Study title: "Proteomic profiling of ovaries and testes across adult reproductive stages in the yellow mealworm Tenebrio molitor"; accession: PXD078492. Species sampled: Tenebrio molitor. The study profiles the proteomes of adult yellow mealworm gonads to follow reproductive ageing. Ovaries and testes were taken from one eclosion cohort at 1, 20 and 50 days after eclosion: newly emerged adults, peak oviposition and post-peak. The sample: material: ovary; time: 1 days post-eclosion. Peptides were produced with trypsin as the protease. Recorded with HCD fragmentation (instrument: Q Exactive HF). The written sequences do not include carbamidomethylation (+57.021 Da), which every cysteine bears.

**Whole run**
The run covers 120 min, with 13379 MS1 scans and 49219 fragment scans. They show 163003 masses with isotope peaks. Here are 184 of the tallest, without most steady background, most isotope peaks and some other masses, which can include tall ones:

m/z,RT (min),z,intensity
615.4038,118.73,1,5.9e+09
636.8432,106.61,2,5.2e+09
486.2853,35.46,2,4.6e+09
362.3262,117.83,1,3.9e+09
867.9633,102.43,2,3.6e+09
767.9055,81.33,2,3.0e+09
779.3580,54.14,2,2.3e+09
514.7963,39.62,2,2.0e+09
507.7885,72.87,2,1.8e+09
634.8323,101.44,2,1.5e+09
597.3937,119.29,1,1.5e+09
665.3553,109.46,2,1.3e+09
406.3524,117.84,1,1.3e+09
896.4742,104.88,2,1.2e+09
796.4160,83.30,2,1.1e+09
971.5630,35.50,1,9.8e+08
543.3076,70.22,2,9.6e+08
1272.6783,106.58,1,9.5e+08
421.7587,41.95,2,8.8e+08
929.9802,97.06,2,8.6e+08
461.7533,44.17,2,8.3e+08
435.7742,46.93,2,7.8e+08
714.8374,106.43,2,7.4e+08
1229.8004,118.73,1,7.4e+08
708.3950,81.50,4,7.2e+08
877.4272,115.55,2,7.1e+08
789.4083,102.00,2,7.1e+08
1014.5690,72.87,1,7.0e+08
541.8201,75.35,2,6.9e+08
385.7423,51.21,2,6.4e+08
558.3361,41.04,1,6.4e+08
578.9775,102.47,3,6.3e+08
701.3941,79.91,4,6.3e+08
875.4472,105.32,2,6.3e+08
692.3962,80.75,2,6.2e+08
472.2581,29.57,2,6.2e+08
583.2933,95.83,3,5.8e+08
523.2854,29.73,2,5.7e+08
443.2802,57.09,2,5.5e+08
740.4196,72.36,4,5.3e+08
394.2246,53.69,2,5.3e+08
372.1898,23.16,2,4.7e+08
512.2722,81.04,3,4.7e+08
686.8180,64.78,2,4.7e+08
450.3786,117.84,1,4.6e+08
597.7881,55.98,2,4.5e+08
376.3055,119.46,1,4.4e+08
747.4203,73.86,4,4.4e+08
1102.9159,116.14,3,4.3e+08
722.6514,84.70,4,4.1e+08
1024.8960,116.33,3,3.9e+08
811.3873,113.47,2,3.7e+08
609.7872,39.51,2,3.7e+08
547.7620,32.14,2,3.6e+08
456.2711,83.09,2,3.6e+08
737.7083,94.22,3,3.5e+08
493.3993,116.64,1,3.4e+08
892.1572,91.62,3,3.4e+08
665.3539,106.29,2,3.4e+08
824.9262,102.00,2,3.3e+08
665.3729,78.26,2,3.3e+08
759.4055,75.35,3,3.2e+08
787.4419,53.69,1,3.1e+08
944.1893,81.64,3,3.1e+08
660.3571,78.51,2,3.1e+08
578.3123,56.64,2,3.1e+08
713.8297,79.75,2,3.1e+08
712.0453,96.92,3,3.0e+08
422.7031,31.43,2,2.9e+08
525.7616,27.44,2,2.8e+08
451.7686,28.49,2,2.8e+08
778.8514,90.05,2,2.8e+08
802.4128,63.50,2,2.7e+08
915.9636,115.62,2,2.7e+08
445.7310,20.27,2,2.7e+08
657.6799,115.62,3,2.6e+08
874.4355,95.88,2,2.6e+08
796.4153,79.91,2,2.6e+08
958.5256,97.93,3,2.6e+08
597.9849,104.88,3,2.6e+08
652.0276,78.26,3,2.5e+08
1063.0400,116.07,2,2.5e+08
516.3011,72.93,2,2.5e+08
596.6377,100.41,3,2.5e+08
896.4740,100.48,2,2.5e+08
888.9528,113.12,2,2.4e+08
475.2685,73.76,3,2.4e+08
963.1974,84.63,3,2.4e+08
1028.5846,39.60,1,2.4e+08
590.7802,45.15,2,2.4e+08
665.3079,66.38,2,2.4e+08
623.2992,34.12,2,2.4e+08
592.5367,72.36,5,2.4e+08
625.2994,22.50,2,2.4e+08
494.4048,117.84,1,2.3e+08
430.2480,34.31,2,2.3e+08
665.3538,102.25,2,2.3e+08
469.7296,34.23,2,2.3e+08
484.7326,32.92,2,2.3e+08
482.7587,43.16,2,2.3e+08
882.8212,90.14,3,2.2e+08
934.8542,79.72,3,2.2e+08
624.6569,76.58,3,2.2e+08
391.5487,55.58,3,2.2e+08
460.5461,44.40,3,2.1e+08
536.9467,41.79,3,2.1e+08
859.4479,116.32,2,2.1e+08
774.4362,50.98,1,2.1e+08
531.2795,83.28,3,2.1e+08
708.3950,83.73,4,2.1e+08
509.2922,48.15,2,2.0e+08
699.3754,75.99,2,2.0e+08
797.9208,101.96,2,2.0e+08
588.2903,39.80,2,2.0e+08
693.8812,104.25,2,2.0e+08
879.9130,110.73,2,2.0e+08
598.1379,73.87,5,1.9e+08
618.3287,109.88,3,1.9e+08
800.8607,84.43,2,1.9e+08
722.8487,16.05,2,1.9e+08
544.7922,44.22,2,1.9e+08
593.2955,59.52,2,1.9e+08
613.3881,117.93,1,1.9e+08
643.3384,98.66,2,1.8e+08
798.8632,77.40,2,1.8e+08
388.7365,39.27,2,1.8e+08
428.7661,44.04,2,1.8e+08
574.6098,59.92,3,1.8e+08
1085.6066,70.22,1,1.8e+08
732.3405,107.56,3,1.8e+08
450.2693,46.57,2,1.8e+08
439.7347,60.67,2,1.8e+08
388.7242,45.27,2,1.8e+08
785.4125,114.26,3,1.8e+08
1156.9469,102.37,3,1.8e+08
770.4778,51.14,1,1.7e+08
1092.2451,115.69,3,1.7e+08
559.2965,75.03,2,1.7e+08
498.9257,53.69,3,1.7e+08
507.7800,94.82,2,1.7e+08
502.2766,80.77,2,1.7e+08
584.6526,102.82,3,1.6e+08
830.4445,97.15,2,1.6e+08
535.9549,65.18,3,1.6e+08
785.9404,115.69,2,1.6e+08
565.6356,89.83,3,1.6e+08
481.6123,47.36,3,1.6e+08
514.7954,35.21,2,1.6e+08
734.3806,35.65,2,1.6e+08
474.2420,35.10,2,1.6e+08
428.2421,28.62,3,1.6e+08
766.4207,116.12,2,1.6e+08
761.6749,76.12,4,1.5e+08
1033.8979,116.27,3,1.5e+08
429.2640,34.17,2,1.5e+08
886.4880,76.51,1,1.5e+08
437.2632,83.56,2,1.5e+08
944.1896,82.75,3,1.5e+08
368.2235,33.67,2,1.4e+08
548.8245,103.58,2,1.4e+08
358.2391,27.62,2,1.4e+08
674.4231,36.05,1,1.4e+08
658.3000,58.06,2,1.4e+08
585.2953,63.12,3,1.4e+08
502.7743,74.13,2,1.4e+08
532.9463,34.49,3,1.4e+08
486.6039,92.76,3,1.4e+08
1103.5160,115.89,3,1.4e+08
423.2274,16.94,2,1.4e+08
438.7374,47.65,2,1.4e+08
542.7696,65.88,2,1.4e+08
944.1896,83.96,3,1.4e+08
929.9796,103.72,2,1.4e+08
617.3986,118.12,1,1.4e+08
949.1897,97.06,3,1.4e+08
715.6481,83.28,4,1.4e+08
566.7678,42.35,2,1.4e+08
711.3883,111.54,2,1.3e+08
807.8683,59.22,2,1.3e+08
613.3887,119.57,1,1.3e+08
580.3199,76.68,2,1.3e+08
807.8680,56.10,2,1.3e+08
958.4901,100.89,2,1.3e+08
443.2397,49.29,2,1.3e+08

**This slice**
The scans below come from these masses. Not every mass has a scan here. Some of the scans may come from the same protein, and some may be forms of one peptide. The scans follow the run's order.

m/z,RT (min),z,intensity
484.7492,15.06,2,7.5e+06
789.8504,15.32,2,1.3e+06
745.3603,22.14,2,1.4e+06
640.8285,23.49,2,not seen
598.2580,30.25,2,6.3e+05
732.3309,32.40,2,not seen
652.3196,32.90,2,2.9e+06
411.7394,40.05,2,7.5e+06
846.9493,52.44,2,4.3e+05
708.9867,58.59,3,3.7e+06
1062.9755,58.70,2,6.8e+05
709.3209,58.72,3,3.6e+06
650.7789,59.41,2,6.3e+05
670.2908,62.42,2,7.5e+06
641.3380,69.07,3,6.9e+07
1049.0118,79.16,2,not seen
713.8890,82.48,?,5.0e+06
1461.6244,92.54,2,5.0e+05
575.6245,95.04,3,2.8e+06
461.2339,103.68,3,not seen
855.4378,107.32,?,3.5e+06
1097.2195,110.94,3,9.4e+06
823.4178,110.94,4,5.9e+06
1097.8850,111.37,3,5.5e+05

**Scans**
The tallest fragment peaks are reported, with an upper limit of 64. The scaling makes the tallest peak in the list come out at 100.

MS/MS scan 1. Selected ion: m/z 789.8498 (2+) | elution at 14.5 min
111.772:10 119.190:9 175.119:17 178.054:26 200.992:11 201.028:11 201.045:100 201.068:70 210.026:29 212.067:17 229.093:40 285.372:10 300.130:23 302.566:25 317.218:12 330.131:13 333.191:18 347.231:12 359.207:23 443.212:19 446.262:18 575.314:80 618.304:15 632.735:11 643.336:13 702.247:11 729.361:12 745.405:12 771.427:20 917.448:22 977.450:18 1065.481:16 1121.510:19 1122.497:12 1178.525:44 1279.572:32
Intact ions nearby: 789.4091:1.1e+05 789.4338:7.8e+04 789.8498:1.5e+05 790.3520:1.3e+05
Matched peaks: {"175.119": "y1", "359.207": "y3", "618.304": "y6", "977.450": "y11", "1121.510": "y13", "1178.525": "y14", "1279.572": "y15", "229.093": "b2", "300.130": "b3", "212.067": "b2-NH3"}
Rank 1: NNATGGSGGGSTGMAPSR
P(correct): 90%
Protein: Histone H2A.V (GEV33_007391, A0A8J6HIE2)

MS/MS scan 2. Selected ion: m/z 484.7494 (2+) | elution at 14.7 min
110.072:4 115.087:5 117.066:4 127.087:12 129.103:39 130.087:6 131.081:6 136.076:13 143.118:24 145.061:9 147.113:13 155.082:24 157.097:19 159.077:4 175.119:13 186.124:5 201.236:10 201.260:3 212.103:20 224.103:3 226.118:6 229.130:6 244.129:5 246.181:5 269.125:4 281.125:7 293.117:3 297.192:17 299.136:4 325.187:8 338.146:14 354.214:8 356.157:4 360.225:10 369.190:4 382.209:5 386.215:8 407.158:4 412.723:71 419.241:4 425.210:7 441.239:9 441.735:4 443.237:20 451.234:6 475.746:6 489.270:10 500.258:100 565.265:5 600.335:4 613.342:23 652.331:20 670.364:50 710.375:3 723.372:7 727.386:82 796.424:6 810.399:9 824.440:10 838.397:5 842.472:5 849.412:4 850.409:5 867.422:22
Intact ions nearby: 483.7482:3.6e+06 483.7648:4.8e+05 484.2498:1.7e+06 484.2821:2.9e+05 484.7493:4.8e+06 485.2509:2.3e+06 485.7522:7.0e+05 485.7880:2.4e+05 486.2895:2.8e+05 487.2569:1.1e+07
Matched peaks: {"175.119": "y1", "386.215": "y3", "443.237": "y4", "500.258": "y5", "613.342": "y6", "670.364": "y7", "727.386": "y8", "824.440": "y9", "412.723": "y9²⁺", "145.061": "b2", "299.136": "b4", "356.157": "b5", "369.190": "y3-NH3", "224.103": "b3-H2O", "281.125": "b4-H2O", "338.146": "b5-H2O", "451.234": "b6-H2O", "117.066": "a2", "475.746": "precursor-H2O²⁺", "127.087": "int(GP-CO)", "155.082": "int(GP)", "212.103": "int(PN)", "269.125": "int(GPN)", "325.187": "int(PGGL)", "382.209": "int(PGGLG)"}
Rank 1: SGPGGLGGPNR
P(correct): 99%
Protein: Histone H2A.V (GEV33_007391, A0A8J6HIE2)

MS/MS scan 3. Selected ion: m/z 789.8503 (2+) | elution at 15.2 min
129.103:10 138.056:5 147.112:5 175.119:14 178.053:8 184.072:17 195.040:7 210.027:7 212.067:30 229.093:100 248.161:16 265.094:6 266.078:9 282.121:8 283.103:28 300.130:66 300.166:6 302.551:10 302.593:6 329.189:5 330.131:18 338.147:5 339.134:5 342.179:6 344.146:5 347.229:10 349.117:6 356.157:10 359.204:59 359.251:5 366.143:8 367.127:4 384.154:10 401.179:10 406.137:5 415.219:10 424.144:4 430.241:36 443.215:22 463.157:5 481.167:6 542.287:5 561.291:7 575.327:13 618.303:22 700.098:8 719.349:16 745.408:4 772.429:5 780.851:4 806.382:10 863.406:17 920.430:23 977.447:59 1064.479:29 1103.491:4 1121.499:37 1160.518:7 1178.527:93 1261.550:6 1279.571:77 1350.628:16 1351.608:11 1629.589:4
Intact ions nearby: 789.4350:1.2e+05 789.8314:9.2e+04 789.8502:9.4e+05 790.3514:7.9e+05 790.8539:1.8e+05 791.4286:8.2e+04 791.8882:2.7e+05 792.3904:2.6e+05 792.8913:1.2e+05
Same precursor as scan 1. Recurring here: scan 1's b3, y1, y3, y6, y11, y13, y14 and y15.
Matched peaks: {"175.119": "y1", "359.204": "y3", "430.241": "y4", "618.303": "y6", "719.349": "y7", "806.382": "y8", "863.406": "y9", "920.430": "y10", "977.447": "y11", "1064.479": "y12", "1121.499": "y13", "1178.527": "y14", "1279.571": "y15", "229.093": "b2", "300.130": "b3", "401.179": "b4", "342.179": "y3-NH3", "1103.491": "y13-H2O", "1160.518": "y14-H2O", "1261.550": "y15-H2O", "212.067": "b2-NH3", "282.121": "b3-H2O", "283.103": "b3-NH3", "384.154": "b4-NH3", "780.851": "precursor-H2O²⁺"}
Rank 1: NNATGGSGGGSTGMAPSR
P(correct): 99%
Protein: Histone H2A.V (GEV33_007391, A0A8J6HIE2)

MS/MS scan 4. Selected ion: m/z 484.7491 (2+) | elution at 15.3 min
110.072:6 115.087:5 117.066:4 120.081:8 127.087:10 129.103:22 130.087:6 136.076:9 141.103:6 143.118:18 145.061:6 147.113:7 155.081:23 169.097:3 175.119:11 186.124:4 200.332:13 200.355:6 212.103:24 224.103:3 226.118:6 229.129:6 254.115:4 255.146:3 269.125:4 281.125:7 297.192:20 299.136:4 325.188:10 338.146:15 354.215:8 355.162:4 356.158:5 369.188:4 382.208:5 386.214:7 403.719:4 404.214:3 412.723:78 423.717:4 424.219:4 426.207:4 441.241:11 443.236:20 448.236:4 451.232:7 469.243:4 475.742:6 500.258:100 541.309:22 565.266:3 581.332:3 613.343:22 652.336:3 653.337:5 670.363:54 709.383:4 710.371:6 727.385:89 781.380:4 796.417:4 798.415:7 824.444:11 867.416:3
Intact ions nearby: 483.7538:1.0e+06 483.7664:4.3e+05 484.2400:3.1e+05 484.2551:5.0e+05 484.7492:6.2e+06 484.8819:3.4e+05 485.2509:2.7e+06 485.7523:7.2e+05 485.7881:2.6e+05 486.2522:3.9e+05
Same precursor as scan 2. Recurring here: scan 2's y3, y4, y5, y6, y7, y8, y9 and y9²⁺.
Matched peaks: {"175.119": "y1", "386.214": "y3", "443.236": "y4", "500.258": "y5", "613.343": "y6", "670.363": "y7", "727.385": "y8", "824.444": "y9", "412.723": "y9²⁺", "145.061": "b2", "299.136": "b4", "356.158": "b5", "469.243": "b6", "369.188": "y3-NH3", "426.207": "y4-NH3", "653.337": "y7-NH3", "404.214": "y9-NH3²⁺", "224.103": "b3-H2O", "281.125": "b4-H2O", "338.146": "b5-H2O", "451.232": "b6-H2O", "117.066": "a2", "475.742": "precursor-H2O²⁺", "127.087": "int(GP-CO)", "155.081": "int(GP)", "212.103": "int(PN)", "269.125": "int(GPN)", "325.188": "int(PGGL)", "382.208": "int(PGGLG)"}
Rank 1: SGPGGLGGPNR
P(correct): 99%
Protein: Histone H2A.V (GEV33_007391, A0A8J6HIE2)

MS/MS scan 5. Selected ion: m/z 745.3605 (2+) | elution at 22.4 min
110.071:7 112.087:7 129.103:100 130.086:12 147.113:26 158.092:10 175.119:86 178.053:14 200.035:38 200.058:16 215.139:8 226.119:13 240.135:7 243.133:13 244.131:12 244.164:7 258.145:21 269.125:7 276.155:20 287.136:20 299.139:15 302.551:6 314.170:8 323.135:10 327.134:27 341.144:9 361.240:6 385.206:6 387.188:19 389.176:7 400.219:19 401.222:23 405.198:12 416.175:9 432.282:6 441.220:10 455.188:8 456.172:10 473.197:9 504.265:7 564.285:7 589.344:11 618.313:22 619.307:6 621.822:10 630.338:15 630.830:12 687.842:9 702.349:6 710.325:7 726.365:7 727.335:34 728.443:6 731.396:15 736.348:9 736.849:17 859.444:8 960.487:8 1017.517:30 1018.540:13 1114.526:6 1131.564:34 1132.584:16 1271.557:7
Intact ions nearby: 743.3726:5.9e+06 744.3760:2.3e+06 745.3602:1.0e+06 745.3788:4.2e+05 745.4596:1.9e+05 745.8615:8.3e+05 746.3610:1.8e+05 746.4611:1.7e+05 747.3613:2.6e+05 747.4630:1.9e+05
Matched peaks: {"147.113": "y1", "276.155": "y2", "405.198": "y3", "504.265": "y4", "618.313": "y5", "731.396": "y6", "859.444": "y7", "960.487": "y8", "1017.517": "y9", "1131.564": "y10", "630.338": "y11²⁺", "687.842": "y12²⁺", "473.197": "b4", "129.103": "y1-H2O", "130.086": "y1-NH3", "258.145": "y2-H2O", "387.188": "y3-H2O", "1114.526": "y10-NH3", "621.822": "y11-NH3²⁺", "341.144": "b3-H2O", "455.188": "b4-H2O", "456.172": "b4-NH3", "736.348": "precursor-H2O²⁺", "736.849": "precursor-NH3²⁺", "269.125": "int(GTQ-H2O)", "287.136": "int(GTQ)", "400.219": "int(GTQL)"}
Rank 1: DDKNGTQLNVEEK
P(correct): 99%
Protein: Histone H2A.V (GEV33_007391, A0A8J6HIE2)

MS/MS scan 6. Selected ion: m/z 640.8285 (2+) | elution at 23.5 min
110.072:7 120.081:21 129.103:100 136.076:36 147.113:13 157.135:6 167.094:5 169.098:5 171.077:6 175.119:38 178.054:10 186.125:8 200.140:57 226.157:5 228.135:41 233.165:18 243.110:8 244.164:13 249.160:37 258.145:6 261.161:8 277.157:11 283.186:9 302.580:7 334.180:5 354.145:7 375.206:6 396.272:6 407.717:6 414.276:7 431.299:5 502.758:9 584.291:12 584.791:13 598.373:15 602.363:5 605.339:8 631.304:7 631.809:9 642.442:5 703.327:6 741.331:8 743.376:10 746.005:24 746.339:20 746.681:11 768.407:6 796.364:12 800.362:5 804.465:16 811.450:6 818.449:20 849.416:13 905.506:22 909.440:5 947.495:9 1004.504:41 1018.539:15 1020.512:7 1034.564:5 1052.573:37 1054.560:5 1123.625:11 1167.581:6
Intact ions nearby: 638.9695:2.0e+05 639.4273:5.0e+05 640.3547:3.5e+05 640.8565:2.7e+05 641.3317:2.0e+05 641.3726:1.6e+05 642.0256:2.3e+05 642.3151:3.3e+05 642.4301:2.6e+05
Matched peaks: {"175.119": "y1", "602.363": "y5", "818.449": "y7", "947.495": "y8", "1004.504": "y9", "502.758": "y9²⁺", "1167.581": "y10", "584.291": "y10²⁺", "277.157": "b2", "334.180": "b3", "249.160": "a2", "136.076": "Imm-Y", "584.791": "y10²⁺+i"}
Rank 1: IYGETDEAVKR
P(correct): 85%
Could also be: other [15%]
Protein: K Homology domain-containing protein (GEV33_012858, A0A8J6L354)

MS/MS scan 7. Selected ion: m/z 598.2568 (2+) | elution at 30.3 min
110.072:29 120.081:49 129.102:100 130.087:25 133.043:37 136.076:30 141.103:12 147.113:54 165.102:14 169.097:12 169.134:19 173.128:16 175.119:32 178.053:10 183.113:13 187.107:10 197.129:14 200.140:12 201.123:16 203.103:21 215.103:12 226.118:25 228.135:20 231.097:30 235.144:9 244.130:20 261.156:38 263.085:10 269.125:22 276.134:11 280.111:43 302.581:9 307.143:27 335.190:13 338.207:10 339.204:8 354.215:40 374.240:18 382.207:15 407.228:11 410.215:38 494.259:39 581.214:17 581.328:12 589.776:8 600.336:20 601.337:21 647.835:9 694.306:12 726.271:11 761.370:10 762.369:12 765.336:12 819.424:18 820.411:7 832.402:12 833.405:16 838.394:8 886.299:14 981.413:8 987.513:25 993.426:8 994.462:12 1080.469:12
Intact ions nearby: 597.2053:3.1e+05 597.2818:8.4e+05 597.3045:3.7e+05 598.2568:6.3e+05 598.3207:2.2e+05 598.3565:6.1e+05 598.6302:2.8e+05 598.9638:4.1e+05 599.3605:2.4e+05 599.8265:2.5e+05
Matched peaks: {"147.113": "y1", "307.143": "y2", "581.214": "y4", "694.306": "y5", "765.336": "y6", "981.413": "y8", "215.103": "b2", "129.102": "y1-H2O", "130.087": "y1-NH3", "187.107": "a2", "133.043": "Imm-C(cam)"}
Rank 1: VDTDALCNCK
P(correct): 90%
Protein: Serpin domain-containing protein (GEV33_012155, A0A8J6L8D4)

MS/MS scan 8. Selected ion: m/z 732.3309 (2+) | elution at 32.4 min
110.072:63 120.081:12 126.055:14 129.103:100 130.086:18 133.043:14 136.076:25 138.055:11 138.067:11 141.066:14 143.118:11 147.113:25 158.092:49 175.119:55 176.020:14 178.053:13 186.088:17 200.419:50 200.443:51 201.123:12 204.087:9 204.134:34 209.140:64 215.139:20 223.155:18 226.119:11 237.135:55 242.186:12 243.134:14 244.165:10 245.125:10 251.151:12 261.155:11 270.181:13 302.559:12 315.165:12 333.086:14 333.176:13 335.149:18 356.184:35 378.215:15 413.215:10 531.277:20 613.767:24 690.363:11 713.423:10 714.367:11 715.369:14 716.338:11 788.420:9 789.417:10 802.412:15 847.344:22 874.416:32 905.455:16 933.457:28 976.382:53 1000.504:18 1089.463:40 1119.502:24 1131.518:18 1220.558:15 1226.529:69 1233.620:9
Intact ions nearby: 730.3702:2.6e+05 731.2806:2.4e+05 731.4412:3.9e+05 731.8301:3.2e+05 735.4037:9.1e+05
Matched peaks: {"175.119": "y1", "335.149": "y2", "847.344": "y6", "976.382": "y7", "1089.463": "y8", "1226.529": "y9", "613.767": "y9²⁺", "237.135": "b2", "158.092": "y1-NH3", "356.184": "b3-H2O", "209.140": "a2", "110.072": "Imm-H", "133.043": "Imm-C(cam)", "136.076": "Imm-Y"}
Rank 1: HVHIEYYGECR as its M+1 isotope
P(correct): 99%
Protein: Histone H2A.V (GEV33_007391, A0A8J6HIE2)

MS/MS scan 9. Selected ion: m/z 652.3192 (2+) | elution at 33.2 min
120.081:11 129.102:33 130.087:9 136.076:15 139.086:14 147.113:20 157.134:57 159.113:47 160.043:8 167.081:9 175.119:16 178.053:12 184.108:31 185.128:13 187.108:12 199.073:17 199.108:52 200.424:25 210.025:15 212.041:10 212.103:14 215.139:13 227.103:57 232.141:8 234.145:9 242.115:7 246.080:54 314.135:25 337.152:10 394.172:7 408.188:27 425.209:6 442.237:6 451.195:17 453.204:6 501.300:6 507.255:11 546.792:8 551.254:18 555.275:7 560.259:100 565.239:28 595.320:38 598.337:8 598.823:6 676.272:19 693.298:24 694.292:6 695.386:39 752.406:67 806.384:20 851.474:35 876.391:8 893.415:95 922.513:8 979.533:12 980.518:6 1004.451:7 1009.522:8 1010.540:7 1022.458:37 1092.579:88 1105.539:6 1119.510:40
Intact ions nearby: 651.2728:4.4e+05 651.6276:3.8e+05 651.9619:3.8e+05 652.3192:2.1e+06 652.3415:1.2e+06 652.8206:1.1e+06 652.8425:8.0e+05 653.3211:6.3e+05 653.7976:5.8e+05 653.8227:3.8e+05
Matched peaks: {"147.113": "y1", "234.145": "y2", "394.172": "y3", "451.195": "y4", "565.239": "y5", "693.298": "y6", "806.384": "y7", "893.415": "y8", "1022.458": "y9", "1119.510": "y10", "560.259": "y10²⁺", "185.128": "b2", "129.102": "y1-H2O", "130.087": "y1-NH3", "676.272": "y6-NH3", "876.391": "y8-NH3", "1004.451": "y9-H2O", "551.254": "y10-H2O²⁺", "157.134": "a2", "314.135": "int(PES)", "555.275": "int(PESLQ)"}
Rank 1: AIPESLQNGCSK
P(correct): 99%
Protein: DUF4219 domain-containing protein (GEV33_011933, A0A8J6L7N0)

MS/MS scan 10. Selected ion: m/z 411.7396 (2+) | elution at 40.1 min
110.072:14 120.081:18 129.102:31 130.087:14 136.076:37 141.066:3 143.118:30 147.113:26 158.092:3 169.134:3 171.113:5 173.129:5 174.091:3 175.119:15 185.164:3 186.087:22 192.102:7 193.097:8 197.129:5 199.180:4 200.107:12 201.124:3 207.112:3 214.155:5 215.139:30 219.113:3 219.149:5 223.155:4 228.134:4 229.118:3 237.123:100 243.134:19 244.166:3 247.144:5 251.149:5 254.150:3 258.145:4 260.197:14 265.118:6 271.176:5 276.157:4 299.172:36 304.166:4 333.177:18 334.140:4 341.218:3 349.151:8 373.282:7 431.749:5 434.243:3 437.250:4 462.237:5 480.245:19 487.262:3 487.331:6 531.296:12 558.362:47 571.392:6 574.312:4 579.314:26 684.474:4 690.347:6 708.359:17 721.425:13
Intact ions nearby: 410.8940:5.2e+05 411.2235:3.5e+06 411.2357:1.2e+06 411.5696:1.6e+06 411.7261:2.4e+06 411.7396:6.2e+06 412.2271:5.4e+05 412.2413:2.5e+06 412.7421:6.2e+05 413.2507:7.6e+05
Matched peaks: {"147.113": "y1", "260.197": "y2", "373.282": "y3", "244.166": "y4²⁺", "558.362": "y5", "721.425": "y6", "265.118": "b2", "129.102": "y1-H2O", "130.087": "y1-NH3", "237.123": "a2", "299.172": "int(ANL)", "341.218": "int(NLL)", "349.151": "int(YAN)", "462.237": "int(YANL)", "136.076": "Imm-Y"}
Rank 1: TYANLLK
P(correct): 99%
Protein: Histone H2A.V (GEV33_007391, A0A8J6HIE2)
Likely interfering peptide: LEVFGEK/2 at m/z 411.22, with b2 243.134, y2 276.157, y3 333.177, y4 480.245, y5 579.314, y6 708.359

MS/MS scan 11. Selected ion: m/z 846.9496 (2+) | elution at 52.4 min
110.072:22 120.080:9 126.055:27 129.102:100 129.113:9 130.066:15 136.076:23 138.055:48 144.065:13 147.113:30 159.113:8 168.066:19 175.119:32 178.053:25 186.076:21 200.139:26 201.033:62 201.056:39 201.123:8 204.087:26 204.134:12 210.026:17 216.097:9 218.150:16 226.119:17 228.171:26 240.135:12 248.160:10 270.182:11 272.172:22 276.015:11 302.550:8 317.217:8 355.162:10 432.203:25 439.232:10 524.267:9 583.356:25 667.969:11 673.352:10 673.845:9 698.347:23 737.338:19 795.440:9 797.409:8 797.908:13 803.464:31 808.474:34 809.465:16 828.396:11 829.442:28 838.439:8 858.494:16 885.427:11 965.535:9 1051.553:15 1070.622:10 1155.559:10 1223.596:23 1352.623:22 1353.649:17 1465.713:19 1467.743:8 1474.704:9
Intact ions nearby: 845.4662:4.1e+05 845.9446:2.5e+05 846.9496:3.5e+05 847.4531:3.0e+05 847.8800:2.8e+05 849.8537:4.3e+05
Matched peaks: {"175.119": "y1", "272.172": "y2", "583.356": "y5", "808.474": "y7", "1051.553": "y9", "1223.596": "y11", "1352.623": "y12", "1465.713": "y13", "797.409": "y14²⁺", "228.171": "b2", "885.427": "b8", "838.439": "precursor-NH3²⁺", "355.162": "int(EPQ)", "129.113": "Imm-R", "797.908": "y14²⁺+i"}
Rank 1: VKIEGDNEPQPTIPR
P(correct): 99%
Protein: K Homology domain-containing protein (GEV33_012858, A0A8J6L354)

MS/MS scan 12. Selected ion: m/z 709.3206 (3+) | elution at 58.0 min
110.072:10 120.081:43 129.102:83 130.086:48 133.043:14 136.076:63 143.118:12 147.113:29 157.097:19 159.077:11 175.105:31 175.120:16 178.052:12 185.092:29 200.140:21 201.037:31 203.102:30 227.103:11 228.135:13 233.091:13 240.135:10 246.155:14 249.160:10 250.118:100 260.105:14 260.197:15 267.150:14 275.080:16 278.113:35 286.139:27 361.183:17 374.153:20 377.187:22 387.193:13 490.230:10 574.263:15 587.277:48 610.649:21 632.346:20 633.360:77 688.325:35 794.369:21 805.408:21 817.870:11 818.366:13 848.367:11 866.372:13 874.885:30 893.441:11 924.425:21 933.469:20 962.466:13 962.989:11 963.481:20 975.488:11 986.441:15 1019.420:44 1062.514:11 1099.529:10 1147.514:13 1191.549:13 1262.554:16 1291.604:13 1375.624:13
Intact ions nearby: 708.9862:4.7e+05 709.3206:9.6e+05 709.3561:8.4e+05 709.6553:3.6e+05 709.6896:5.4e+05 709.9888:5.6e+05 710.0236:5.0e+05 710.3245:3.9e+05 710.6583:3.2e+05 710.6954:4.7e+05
Matched peaks: {"175.120": "y1", "361.183": "y3", "490.230": "y4", "587.277": "y5", "688.325": "y6", "848.367": "y7", "1019.420": "y9", "1147.514": "y10", "574.263": "y10²⁺", "1262.554": "y11", "1375.624": "y12", "817.870": "y14²⁺", "874.885": "y15²⁺", "924.425": "y16²⁺", "278.113": "b2", "377.187": "b3", "818.366": "b14²⁺", "866.372": "y15-NH3²⁺", "260.105": "b2-H2O", "250.118": "a2", "133.043": "Imm-C(cam)", "136.076": "Imm-Y"}
Rank 1: NYVNCVLDKGNCTPEGER as its M+1 isotope
P(correct): 99%
Protein: DUF4219 domain-containing protein (GEV33_011933, A0A8J6L7N0)

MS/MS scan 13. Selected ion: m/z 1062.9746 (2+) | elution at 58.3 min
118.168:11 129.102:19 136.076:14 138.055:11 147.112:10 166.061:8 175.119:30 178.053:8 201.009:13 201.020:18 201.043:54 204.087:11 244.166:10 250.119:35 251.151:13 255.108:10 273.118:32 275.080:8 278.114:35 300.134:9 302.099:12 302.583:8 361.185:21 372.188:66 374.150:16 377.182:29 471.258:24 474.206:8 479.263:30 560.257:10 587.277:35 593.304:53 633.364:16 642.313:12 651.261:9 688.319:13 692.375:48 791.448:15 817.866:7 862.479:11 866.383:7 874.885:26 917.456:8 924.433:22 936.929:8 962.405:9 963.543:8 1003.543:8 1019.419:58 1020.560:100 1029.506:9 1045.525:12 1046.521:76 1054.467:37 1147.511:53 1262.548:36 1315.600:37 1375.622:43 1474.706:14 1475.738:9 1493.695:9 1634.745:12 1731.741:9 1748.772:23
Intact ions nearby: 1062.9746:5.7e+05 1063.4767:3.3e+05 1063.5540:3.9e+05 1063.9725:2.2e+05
Matched peaks: {"175.119": "y1", "361.185": "y3", "587.277": "y5", "688.319": "y6", "962.405": "y8", "1019.419": "y9", "1147.511": "y10", "1262.548": "y11", "1375.622": "y12", "1474.706": "y13", "1634.745": "y14", "817.866": "y14²⁺", "1748.772": "y15", "874.885": "y15²⁺", "924.433": "y16²⁺", "278.114": "b2", "377.182": "b3", "651.261": "b5", "1731.741": "y15-NH3", "866.383": "y15-NH3²⁺", "474.206": "b4-NH3", "250.119": "a2", "1054.467": "precursor-NH3²⁺", "275.080": "int(NC)", "374.150": "int(VNC)", "136.076": "Imm-Y"}
Rank 1: NYVNCVLDKGNCTPEGER
P(correct): 99%
Protein: DUF4219 domain-containing protein (GEV33_011933, A0A8J6L7N0)

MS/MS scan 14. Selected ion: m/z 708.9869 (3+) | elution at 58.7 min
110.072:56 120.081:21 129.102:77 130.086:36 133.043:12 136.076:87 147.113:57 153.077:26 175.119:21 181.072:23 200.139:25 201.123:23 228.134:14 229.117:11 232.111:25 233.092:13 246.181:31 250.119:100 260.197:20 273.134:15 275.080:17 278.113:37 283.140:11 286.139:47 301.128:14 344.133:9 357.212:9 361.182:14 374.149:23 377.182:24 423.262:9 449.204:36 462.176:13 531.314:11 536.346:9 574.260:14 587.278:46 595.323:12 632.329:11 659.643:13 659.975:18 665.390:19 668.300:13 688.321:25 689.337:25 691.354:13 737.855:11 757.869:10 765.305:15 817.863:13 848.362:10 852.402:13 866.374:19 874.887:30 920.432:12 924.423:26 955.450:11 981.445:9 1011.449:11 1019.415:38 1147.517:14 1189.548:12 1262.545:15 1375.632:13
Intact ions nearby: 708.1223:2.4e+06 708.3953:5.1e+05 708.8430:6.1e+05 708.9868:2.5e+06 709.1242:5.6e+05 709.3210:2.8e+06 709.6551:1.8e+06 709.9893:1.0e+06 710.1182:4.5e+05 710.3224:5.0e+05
Same neutral mass as scan 13, in a different charge state and at about the same time. Shared peaks include that scan's y6, y9, y10, y11, y12, y14²⁺, y15²⁺ and y16²⁺.
Matched peaks: {"175.119": "y1", "361.182": "y3", "587.278": "y5", "688.321": "y6", "848.362": "y7", "1019.415": "y9", "1147.517": "y10", "574.260": "y10²⁺", "1262.545": "y11", "1375.632": "y12", "737.855": "y13²⁺", "817.863": "y14²⁺", "874.887": "y15²⁺", "924.423": "y16²⁺", "278.113": "b2", "377.182": "b3", "866.374": "y15-NH3²⁺", "250.119": "a2", "357.212": "int(LDK)", "374.149": "int(VNC)", "133.043": "Imm-C(cam)", "136.076": "Imm-Y"}
Rank 1: NYVNCVLDKGNCTPEGER
P(correct): 99%
Protein: DUF4219 domain-containing protein (GEV33_011933, A0A8J6L7N0)

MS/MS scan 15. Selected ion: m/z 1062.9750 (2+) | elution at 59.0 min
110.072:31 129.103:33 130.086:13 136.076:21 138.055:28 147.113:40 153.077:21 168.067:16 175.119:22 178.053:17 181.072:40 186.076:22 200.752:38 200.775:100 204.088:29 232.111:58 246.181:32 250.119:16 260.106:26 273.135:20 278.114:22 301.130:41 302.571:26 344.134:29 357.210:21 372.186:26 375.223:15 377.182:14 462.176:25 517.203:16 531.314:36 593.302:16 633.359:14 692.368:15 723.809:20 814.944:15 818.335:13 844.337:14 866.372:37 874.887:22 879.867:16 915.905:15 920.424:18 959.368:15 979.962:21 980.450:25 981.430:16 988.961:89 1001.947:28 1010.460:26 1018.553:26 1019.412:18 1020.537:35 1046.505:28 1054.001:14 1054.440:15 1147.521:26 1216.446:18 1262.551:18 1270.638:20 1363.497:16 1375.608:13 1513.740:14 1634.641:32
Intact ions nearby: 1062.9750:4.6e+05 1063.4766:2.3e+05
The same precursor as scan 13. Recurring here: that scan's b2, b3, y1, y9, y10, y11, y12 and y15²⁺.
Matched peaks: {"175.119": "y1", "1019.412": "y9", "1147.521": "y10", "1262.551": "y11", "1375.608": "y12", "874.887": "y15²⁺", "278.114": "b2", "377.182": "b3", "866.372": "y15-NH3²⁺", "915.905": "y16-NH3²⁺", "260.106": "b2-H2O", "250.119": "a2", "136.076": "Imm-Y"}
Rank 1: NYVNCVLDKGNCTPEGER
P(correct): 90%
Protein: DUF4219 domain-containing protein (GEV33_011933, A0A8J6L7N0)

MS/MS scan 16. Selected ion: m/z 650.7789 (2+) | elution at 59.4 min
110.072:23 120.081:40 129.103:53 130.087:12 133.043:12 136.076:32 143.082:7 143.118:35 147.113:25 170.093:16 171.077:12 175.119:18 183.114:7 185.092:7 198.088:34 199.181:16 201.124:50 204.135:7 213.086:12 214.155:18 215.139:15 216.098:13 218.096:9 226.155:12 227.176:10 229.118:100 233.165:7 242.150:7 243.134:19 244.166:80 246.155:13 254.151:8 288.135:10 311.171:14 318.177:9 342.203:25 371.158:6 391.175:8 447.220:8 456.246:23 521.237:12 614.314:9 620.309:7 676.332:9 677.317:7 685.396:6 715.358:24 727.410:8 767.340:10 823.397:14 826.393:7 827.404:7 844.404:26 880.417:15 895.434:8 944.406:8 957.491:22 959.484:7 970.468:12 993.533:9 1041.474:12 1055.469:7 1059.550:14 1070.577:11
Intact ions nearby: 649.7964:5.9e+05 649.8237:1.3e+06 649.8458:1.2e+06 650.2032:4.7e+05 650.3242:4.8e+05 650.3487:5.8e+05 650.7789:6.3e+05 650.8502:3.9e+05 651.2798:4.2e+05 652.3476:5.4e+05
Matched peaks: none made
Rank 1: unassigned

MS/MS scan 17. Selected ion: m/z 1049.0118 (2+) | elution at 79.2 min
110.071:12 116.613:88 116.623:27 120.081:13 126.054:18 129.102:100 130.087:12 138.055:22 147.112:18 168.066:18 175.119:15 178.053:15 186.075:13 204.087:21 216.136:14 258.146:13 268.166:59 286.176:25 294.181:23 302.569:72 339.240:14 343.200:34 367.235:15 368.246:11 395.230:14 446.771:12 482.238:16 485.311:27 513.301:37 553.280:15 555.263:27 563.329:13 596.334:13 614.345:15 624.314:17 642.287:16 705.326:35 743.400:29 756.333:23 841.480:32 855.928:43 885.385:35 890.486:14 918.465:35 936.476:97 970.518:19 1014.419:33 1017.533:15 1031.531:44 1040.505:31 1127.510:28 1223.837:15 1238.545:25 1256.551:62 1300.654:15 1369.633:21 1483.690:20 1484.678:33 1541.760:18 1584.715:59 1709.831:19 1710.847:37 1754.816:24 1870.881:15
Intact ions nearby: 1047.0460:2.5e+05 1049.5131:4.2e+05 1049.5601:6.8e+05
Matched peaks: {"147.112": "y1", "294.181": "y2", "395.230": "y3", "555.263": "y4", "642.287": "y5", "756.333": "y6", "885.385": "y7", "1014.419": "y8", "1127.510": "y9", "1256.551": "y10", "1369.633": "y11", "1483.690": "y12", "1584.715": "y13", "1754.816": "y15", "343.200": "b3", "513.301": "b5", "614.345": "b6", "841.480": "b8", "970.518": "b9", "129.102": "y1-H2O", "130.087": "y1-NH3", "1238.545": "y10-H2O", "596.334": "b6-H2O", "485.311": "a5", "1040.505": "precursor-NH3²⁺", "120.081": "Imm-F"}
Rank 1: KVDGITNIELEENSCTFK
P(correct): 99%
Protein: K Homology domain-containing protein (GEV33_012858, A0A8J6L354)

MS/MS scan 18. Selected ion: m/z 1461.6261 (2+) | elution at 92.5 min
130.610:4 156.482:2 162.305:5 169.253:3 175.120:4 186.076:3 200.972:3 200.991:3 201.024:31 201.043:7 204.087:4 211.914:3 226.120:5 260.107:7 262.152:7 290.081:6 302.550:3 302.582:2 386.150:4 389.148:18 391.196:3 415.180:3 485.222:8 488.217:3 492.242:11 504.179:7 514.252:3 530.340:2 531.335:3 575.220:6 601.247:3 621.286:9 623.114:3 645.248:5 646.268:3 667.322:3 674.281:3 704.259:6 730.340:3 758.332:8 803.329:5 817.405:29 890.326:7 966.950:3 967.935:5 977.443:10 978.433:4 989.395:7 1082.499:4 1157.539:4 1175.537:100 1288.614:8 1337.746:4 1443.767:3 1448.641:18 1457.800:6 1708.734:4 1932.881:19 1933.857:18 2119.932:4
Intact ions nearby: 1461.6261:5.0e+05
Matched peaks: {"175.120": "y1", "262.152": "y2", "391.196": "y3", "492.242": "y4", "621.286": "y5", "817.405": "y7", "977.443": "y8", "1175.537": "y10", "1288.614": "y11", "1448.641": "y12", "1932.881": "y16", "966.950": "y16²⁺", "260.107": "b2", "389.148": "b3", "488.217": "b4", "674.281": "b6", "803.329": "b7", "989.395": "b9", "1157.539": "y10-H2O", "226.120": "int(PQ)", "290.081": "int(CE)", "386.150": "int(PQC)", "415.180": "int(EVDA)", "485.222": "int(PQCV)", "504.179": "int(CEVD)", "645.248": "int(PQCVC)", "758.332": "int(PQCVCI)"}
Rank 1: VCEVDAEGEPQCVCIPTCPVETESR as its M+1 isotope
P(correct): 99%
Protein: Histone H2A.V (GEV33_007391, A0A8J6HIE2)

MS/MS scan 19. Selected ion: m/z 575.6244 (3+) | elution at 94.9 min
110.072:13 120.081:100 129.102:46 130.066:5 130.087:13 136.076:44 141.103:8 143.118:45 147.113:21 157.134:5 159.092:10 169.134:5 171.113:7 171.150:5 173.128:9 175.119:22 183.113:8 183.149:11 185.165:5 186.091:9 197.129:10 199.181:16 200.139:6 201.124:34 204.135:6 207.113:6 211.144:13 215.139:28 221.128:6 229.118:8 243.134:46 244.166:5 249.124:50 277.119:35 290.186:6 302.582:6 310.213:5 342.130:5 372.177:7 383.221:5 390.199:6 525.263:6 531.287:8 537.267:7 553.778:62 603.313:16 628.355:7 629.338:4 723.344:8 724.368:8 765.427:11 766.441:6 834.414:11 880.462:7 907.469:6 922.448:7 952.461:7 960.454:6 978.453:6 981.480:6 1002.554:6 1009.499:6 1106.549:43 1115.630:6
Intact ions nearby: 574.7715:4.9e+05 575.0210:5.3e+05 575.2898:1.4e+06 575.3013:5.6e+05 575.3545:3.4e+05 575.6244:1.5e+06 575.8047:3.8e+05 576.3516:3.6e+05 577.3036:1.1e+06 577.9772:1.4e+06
Matched peaks: {"147.113": "y1", "765.427": "y6", "383.221": "y6²⁺", "880.462": "y7", "1009.499": "y8", "1106.549": "y9", "553.778": "y9²⁺", "603.313": "y10²⁺", "724.368": "y12²⁺", "277.119": "b2", "390.199": "b3", "129.102": "y1-H2O", "130.087": "y1-NH3", "200.139": "y2-H2O", "201.124": "y2-NH3", "249.124": "a2", "169.134": "int(VP-CO)", "197.129": "int(VP)", "215.139": "int(EI-CO)", "229.118": "int(EV)", "243.134": "int(EI)", "342.130": "int(PED)", "372.177": "int(EIE)", "120.081": "Imm-F", "136.076": "Imm-Y"}
Rank 1: FEIEVPEDVREYAK as its M+1 isotope
P(correct): 99%
Protein: K Homology domain-containing protein (GEV33_012858, A0A8J6L354)

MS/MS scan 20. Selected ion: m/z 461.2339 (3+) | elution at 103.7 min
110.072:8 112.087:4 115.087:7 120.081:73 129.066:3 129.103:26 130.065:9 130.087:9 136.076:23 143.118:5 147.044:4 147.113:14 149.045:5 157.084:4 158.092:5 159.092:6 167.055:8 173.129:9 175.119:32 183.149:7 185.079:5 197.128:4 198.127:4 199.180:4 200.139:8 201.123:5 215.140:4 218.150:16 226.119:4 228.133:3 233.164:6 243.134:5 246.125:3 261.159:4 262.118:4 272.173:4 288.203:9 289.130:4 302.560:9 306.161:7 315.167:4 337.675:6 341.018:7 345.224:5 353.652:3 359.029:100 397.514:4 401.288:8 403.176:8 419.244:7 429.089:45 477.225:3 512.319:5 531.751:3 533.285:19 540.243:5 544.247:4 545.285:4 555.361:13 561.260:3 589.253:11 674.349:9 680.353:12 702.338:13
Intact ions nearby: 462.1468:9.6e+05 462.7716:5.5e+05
Matched peaks: {"175.119": "y1", "306.161": "y2", "419.244": "y3", "533.285": "y4", "680.353": "y5", "403.176": "b3", "589.253": "b4", "702.338": "b5", "158.092": "y1-NH3", "289.130": "y2-NH3", "561.260": "a4", "112.087": "Imm-R-NH3", "120.081": "Imm-F", "159.092": "Imm-W"}
Rank 1: MRDWLFNIMR
P(correct): 99%
Protein: Histone H2A.V (GEV33_007391, A0A8J6HIE2)

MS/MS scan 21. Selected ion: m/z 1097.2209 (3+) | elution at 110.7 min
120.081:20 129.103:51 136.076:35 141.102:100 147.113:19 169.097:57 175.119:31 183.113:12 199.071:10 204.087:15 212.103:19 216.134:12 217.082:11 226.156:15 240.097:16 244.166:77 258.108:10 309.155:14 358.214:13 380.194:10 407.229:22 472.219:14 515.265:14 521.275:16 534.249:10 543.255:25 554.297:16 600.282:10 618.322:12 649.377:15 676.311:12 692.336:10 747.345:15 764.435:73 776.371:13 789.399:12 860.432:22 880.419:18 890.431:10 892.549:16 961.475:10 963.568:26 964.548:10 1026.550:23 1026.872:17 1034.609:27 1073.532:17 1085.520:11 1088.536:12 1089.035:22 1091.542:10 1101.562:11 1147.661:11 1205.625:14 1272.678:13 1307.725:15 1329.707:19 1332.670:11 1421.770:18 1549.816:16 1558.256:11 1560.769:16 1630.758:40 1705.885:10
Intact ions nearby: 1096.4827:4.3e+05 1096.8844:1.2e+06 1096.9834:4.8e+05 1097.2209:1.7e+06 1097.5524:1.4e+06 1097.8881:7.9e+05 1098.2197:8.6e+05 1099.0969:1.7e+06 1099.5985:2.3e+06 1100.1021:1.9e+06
Matched peaks: {"147.113": "y1", "244.166": "y2", "407.229": "y3", "554.297": "y4", "764.435": "y6", "963.568": "y8", "1034.609": "y9", "1307.725": "y11", "1421.770": "y12", "1549.816": "y13", "1560.769": "y27²⁺", "169.097": "b2", "380.194": "b4", "543.255": "b5", "600.282": "b6", "747.345": "b7", "860.432": "b8", "961.475": "b9", "129.103": "y1-H2O", "226.156": "y2-H2O", "141.102": "a2", "515.265": "a5", "212.103": "int(PN)", "309.155": "int(PPN)", "358.214": "int(PIF)", "472.219": "int(PPNY)", "521.275": "int(PIFY)", "676.311": "int(PPNYGF)", "692.336": "int(PNYGFI)", "120.081": "Imm-F", "136.076": "Imm-Y"}
Rank 1: APPNYGFITYETQTGVQNCLAAKPIFYPK as its M+1 isotope
P(correct): 99%
Protein: Histone H2A.V (GEV33_007391, A0A8J6HIE2)

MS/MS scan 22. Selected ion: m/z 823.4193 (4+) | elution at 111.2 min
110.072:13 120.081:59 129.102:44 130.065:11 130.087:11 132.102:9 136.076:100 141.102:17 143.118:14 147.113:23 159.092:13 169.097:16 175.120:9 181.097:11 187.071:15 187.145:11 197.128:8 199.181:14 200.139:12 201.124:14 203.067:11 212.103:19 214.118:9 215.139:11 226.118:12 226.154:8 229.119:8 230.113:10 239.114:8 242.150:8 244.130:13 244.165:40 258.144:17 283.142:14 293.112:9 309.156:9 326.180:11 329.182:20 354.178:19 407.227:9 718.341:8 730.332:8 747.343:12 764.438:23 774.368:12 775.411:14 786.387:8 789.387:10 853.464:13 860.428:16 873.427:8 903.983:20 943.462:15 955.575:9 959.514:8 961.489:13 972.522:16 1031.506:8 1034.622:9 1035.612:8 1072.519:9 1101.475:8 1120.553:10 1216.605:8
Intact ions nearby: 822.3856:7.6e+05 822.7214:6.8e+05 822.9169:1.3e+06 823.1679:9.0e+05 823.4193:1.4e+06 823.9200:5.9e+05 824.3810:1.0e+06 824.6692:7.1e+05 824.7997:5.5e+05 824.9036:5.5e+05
Matched peaks: {"147.113": "y1", "244.165": "y2", "407.227": "y3", "764.438": "y6", "1034.622": "y9", "775.411": "y13²⁺", "853.464": "y15²⁺", "903.983": "y16²⁺", "169.097": "b2", "747.343": "b7", "860.428": "b8", "961.489": "b9", "129.102": "y1-H2O", "130.087": "y1-NH3", "226.154": "y2-H2O", "959.514": "y17-NH3²⁺", "730.332": "b7-NH3", "943.462": "b9-H2O", "141.102": "a2", "187.145": "int(IT-CO)", "197.128": "int(IT-H2O)", "200.139": "int(AK)", "212.103": "int(PN)", "215.139": "int(IT)", "230.113": "int(TQ)", "258.144": "int(TGV)", "293.112": "int(YE)", "309.156": "int(PPN)", "120.081": "Imm-F", "136.076": "Imm-Y"}
Rank 1: APPNYGFITYETQTGVQNCLAAKPIFYPK as its M+2 isotope
P(correct): 90%
Protein: Histone H2A.V (GEV33_007391, A0A8J6HIE2)

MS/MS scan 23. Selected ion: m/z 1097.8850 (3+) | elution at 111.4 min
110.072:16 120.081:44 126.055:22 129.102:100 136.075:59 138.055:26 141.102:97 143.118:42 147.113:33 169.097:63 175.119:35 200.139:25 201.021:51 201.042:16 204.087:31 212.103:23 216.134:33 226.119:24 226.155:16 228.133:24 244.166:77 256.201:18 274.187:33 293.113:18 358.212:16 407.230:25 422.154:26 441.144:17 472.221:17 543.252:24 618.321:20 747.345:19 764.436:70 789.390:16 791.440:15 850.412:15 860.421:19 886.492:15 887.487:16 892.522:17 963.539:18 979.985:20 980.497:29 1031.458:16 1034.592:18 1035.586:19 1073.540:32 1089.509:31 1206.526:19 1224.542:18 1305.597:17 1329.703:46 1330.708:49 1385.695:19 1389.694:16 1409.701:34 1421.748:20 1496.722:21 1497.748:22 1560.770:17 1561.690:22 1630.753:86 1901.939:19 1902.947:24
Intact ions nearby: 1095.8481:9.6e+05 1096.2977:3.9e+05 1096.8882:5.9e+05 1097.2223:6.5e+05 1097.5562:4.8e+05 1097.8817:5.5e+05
Matched peaks: {"147.113": "y1", "244.166": "y2", "407.230": "y3", "764.436": "y6", "892.522": "y7", "1034.592": "y9", "1421.748": "y12", "1560.770": "y27²⁺", "169.097": "b2", "543.252": "b5", "747.345": "b7", "860.421": "b8", "129.102": "y1-H2O", "226.155": "y2-H2O", "141.102": "a2", "358.212": "int(PIF)", "120.081": "Imm-F", "136.075": "Imm-Y", "1035.586": "y9+i"}
Rank 1: APPNYGFITYETQTGVQNCLAAKPIFYPK as its M+3 isotope
P(correct): 80%
Could also be: other [20%]
Protein: Histone H2A.V (GEV33_007391, A0A8J6HIE2), if the peptide is right

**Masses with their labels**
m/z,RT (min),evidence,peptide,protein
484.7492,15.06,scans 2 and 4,SGPGGLGGPNR,Histone H2A.V (A0A8J6HIE2)
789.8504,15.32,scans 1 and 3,NNATGGSGGGSTGMAPSR,Histone H2A.V (A0A8J6HIE2)
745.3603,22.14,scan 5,DDKNGTQLNVEEK,Histone H2A.V (A0A8J6HIE2)
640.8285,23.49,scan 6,IYGETDEAVKR,K Homology domain-containing protein (A0A8J6L354)
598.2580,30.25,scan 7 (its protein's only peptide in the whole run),VDTDALCNCK,Serpin domain-containing protein (A0A8J6L8D4) (rests on one peptide)
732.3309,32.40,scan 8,HVHIEYYGECR as its M+1 isotope,Histone H2A.V (A0A8J6HIE2)
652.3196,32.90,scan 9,AIPESLQNGCSK,DUF4219 domain-containing protein (A0A8J6L7N0)
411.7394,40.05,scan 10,TYANLLK,Histone H2A.V (A0A8J6HIE2)
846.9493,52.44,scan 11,VKIEGDNEPQPTIPR,K Homology domain-containing protein (A0A8J6L354)
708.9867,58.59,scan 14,NYVNCVLDKGNCTPEGER,DUF4219 domain-containing protein (A0A8J6L7N0)
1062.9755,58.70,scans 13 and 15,NYVNCVLDKGNCTPEGER,DUF4219 domain-containing protein (A0A8J6L7N0)
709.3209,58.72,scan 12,NYVNCVLDKGNCTPEGER as its M+1 isotope,DUF4219 domain-containing protein (A0A8J6L7N0)
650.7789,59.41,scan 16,unassigned,-
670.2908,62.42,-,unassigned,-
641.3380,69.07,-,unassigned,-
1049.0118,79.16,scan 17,KVDGITNIELEENSCTFK,K Homology domain-containing protein (A0A8J6L354)
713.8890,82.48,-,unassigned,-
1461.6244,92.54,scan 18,VCEVDAEGEPQCVCIPTCPVETESR as its M+1 isotope,Histone H2A.V (A0A8J6HIE2)
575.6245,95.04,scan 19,FEIEVPEDVREYAK as its M+1 isotope,K Homology domain-containing protein (A0A8J6L354)
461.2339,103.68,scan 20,MRDWLFNIMR,Histone H2A.V (A0A8J6HIE2)
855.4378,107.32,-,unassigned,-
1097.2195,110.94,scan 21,APPNYGFITYETQTGVQNCLAAKPIFYPK as its M+1 isotope,Histone H2A.V (A0A8J6HIE2)
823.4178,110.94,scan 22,APPNYGFITYETQTGVQNCLAAKPIFYPK as its M+2 isotope,Histone H2A.V (A0A8J6HIE2)
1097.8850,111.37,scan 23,APPNYGFITYETQTGVQNCLAAKPIFYPK as its M+3 isotope (uncertain),"Histone H2A.V (A0A8J6HIE2), if the peptide is right"

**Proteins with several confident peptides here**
- Scans 1, 2, 3, 4, 5, 8, 10, 18, 20, 21 and 22: 8 peptides of Histone H2A.V (GEV33_007391, A0A8J6HIE2). These scans cover residues 25-31, 164-205, 234-262, 363-387, 425-435 and 452-461 of its 1370 residues. Scan 23 may belong here too.
- Scans 6, 11, 17 and 19: 4 peptides of K Homology domain-containing protein (GEV33_012858, A0A8J6L354). These scans cover residues 214-227, 352-380 and 422-436 of its 777 residues.
- Scans 9, 12, 13, 14 and 15: 2 peptides of DUF4219 domain-containing protein (GEV33_011933, A0A8J6L7N0). These scans cover residues 40-57 and 61-72 of its 399 residues.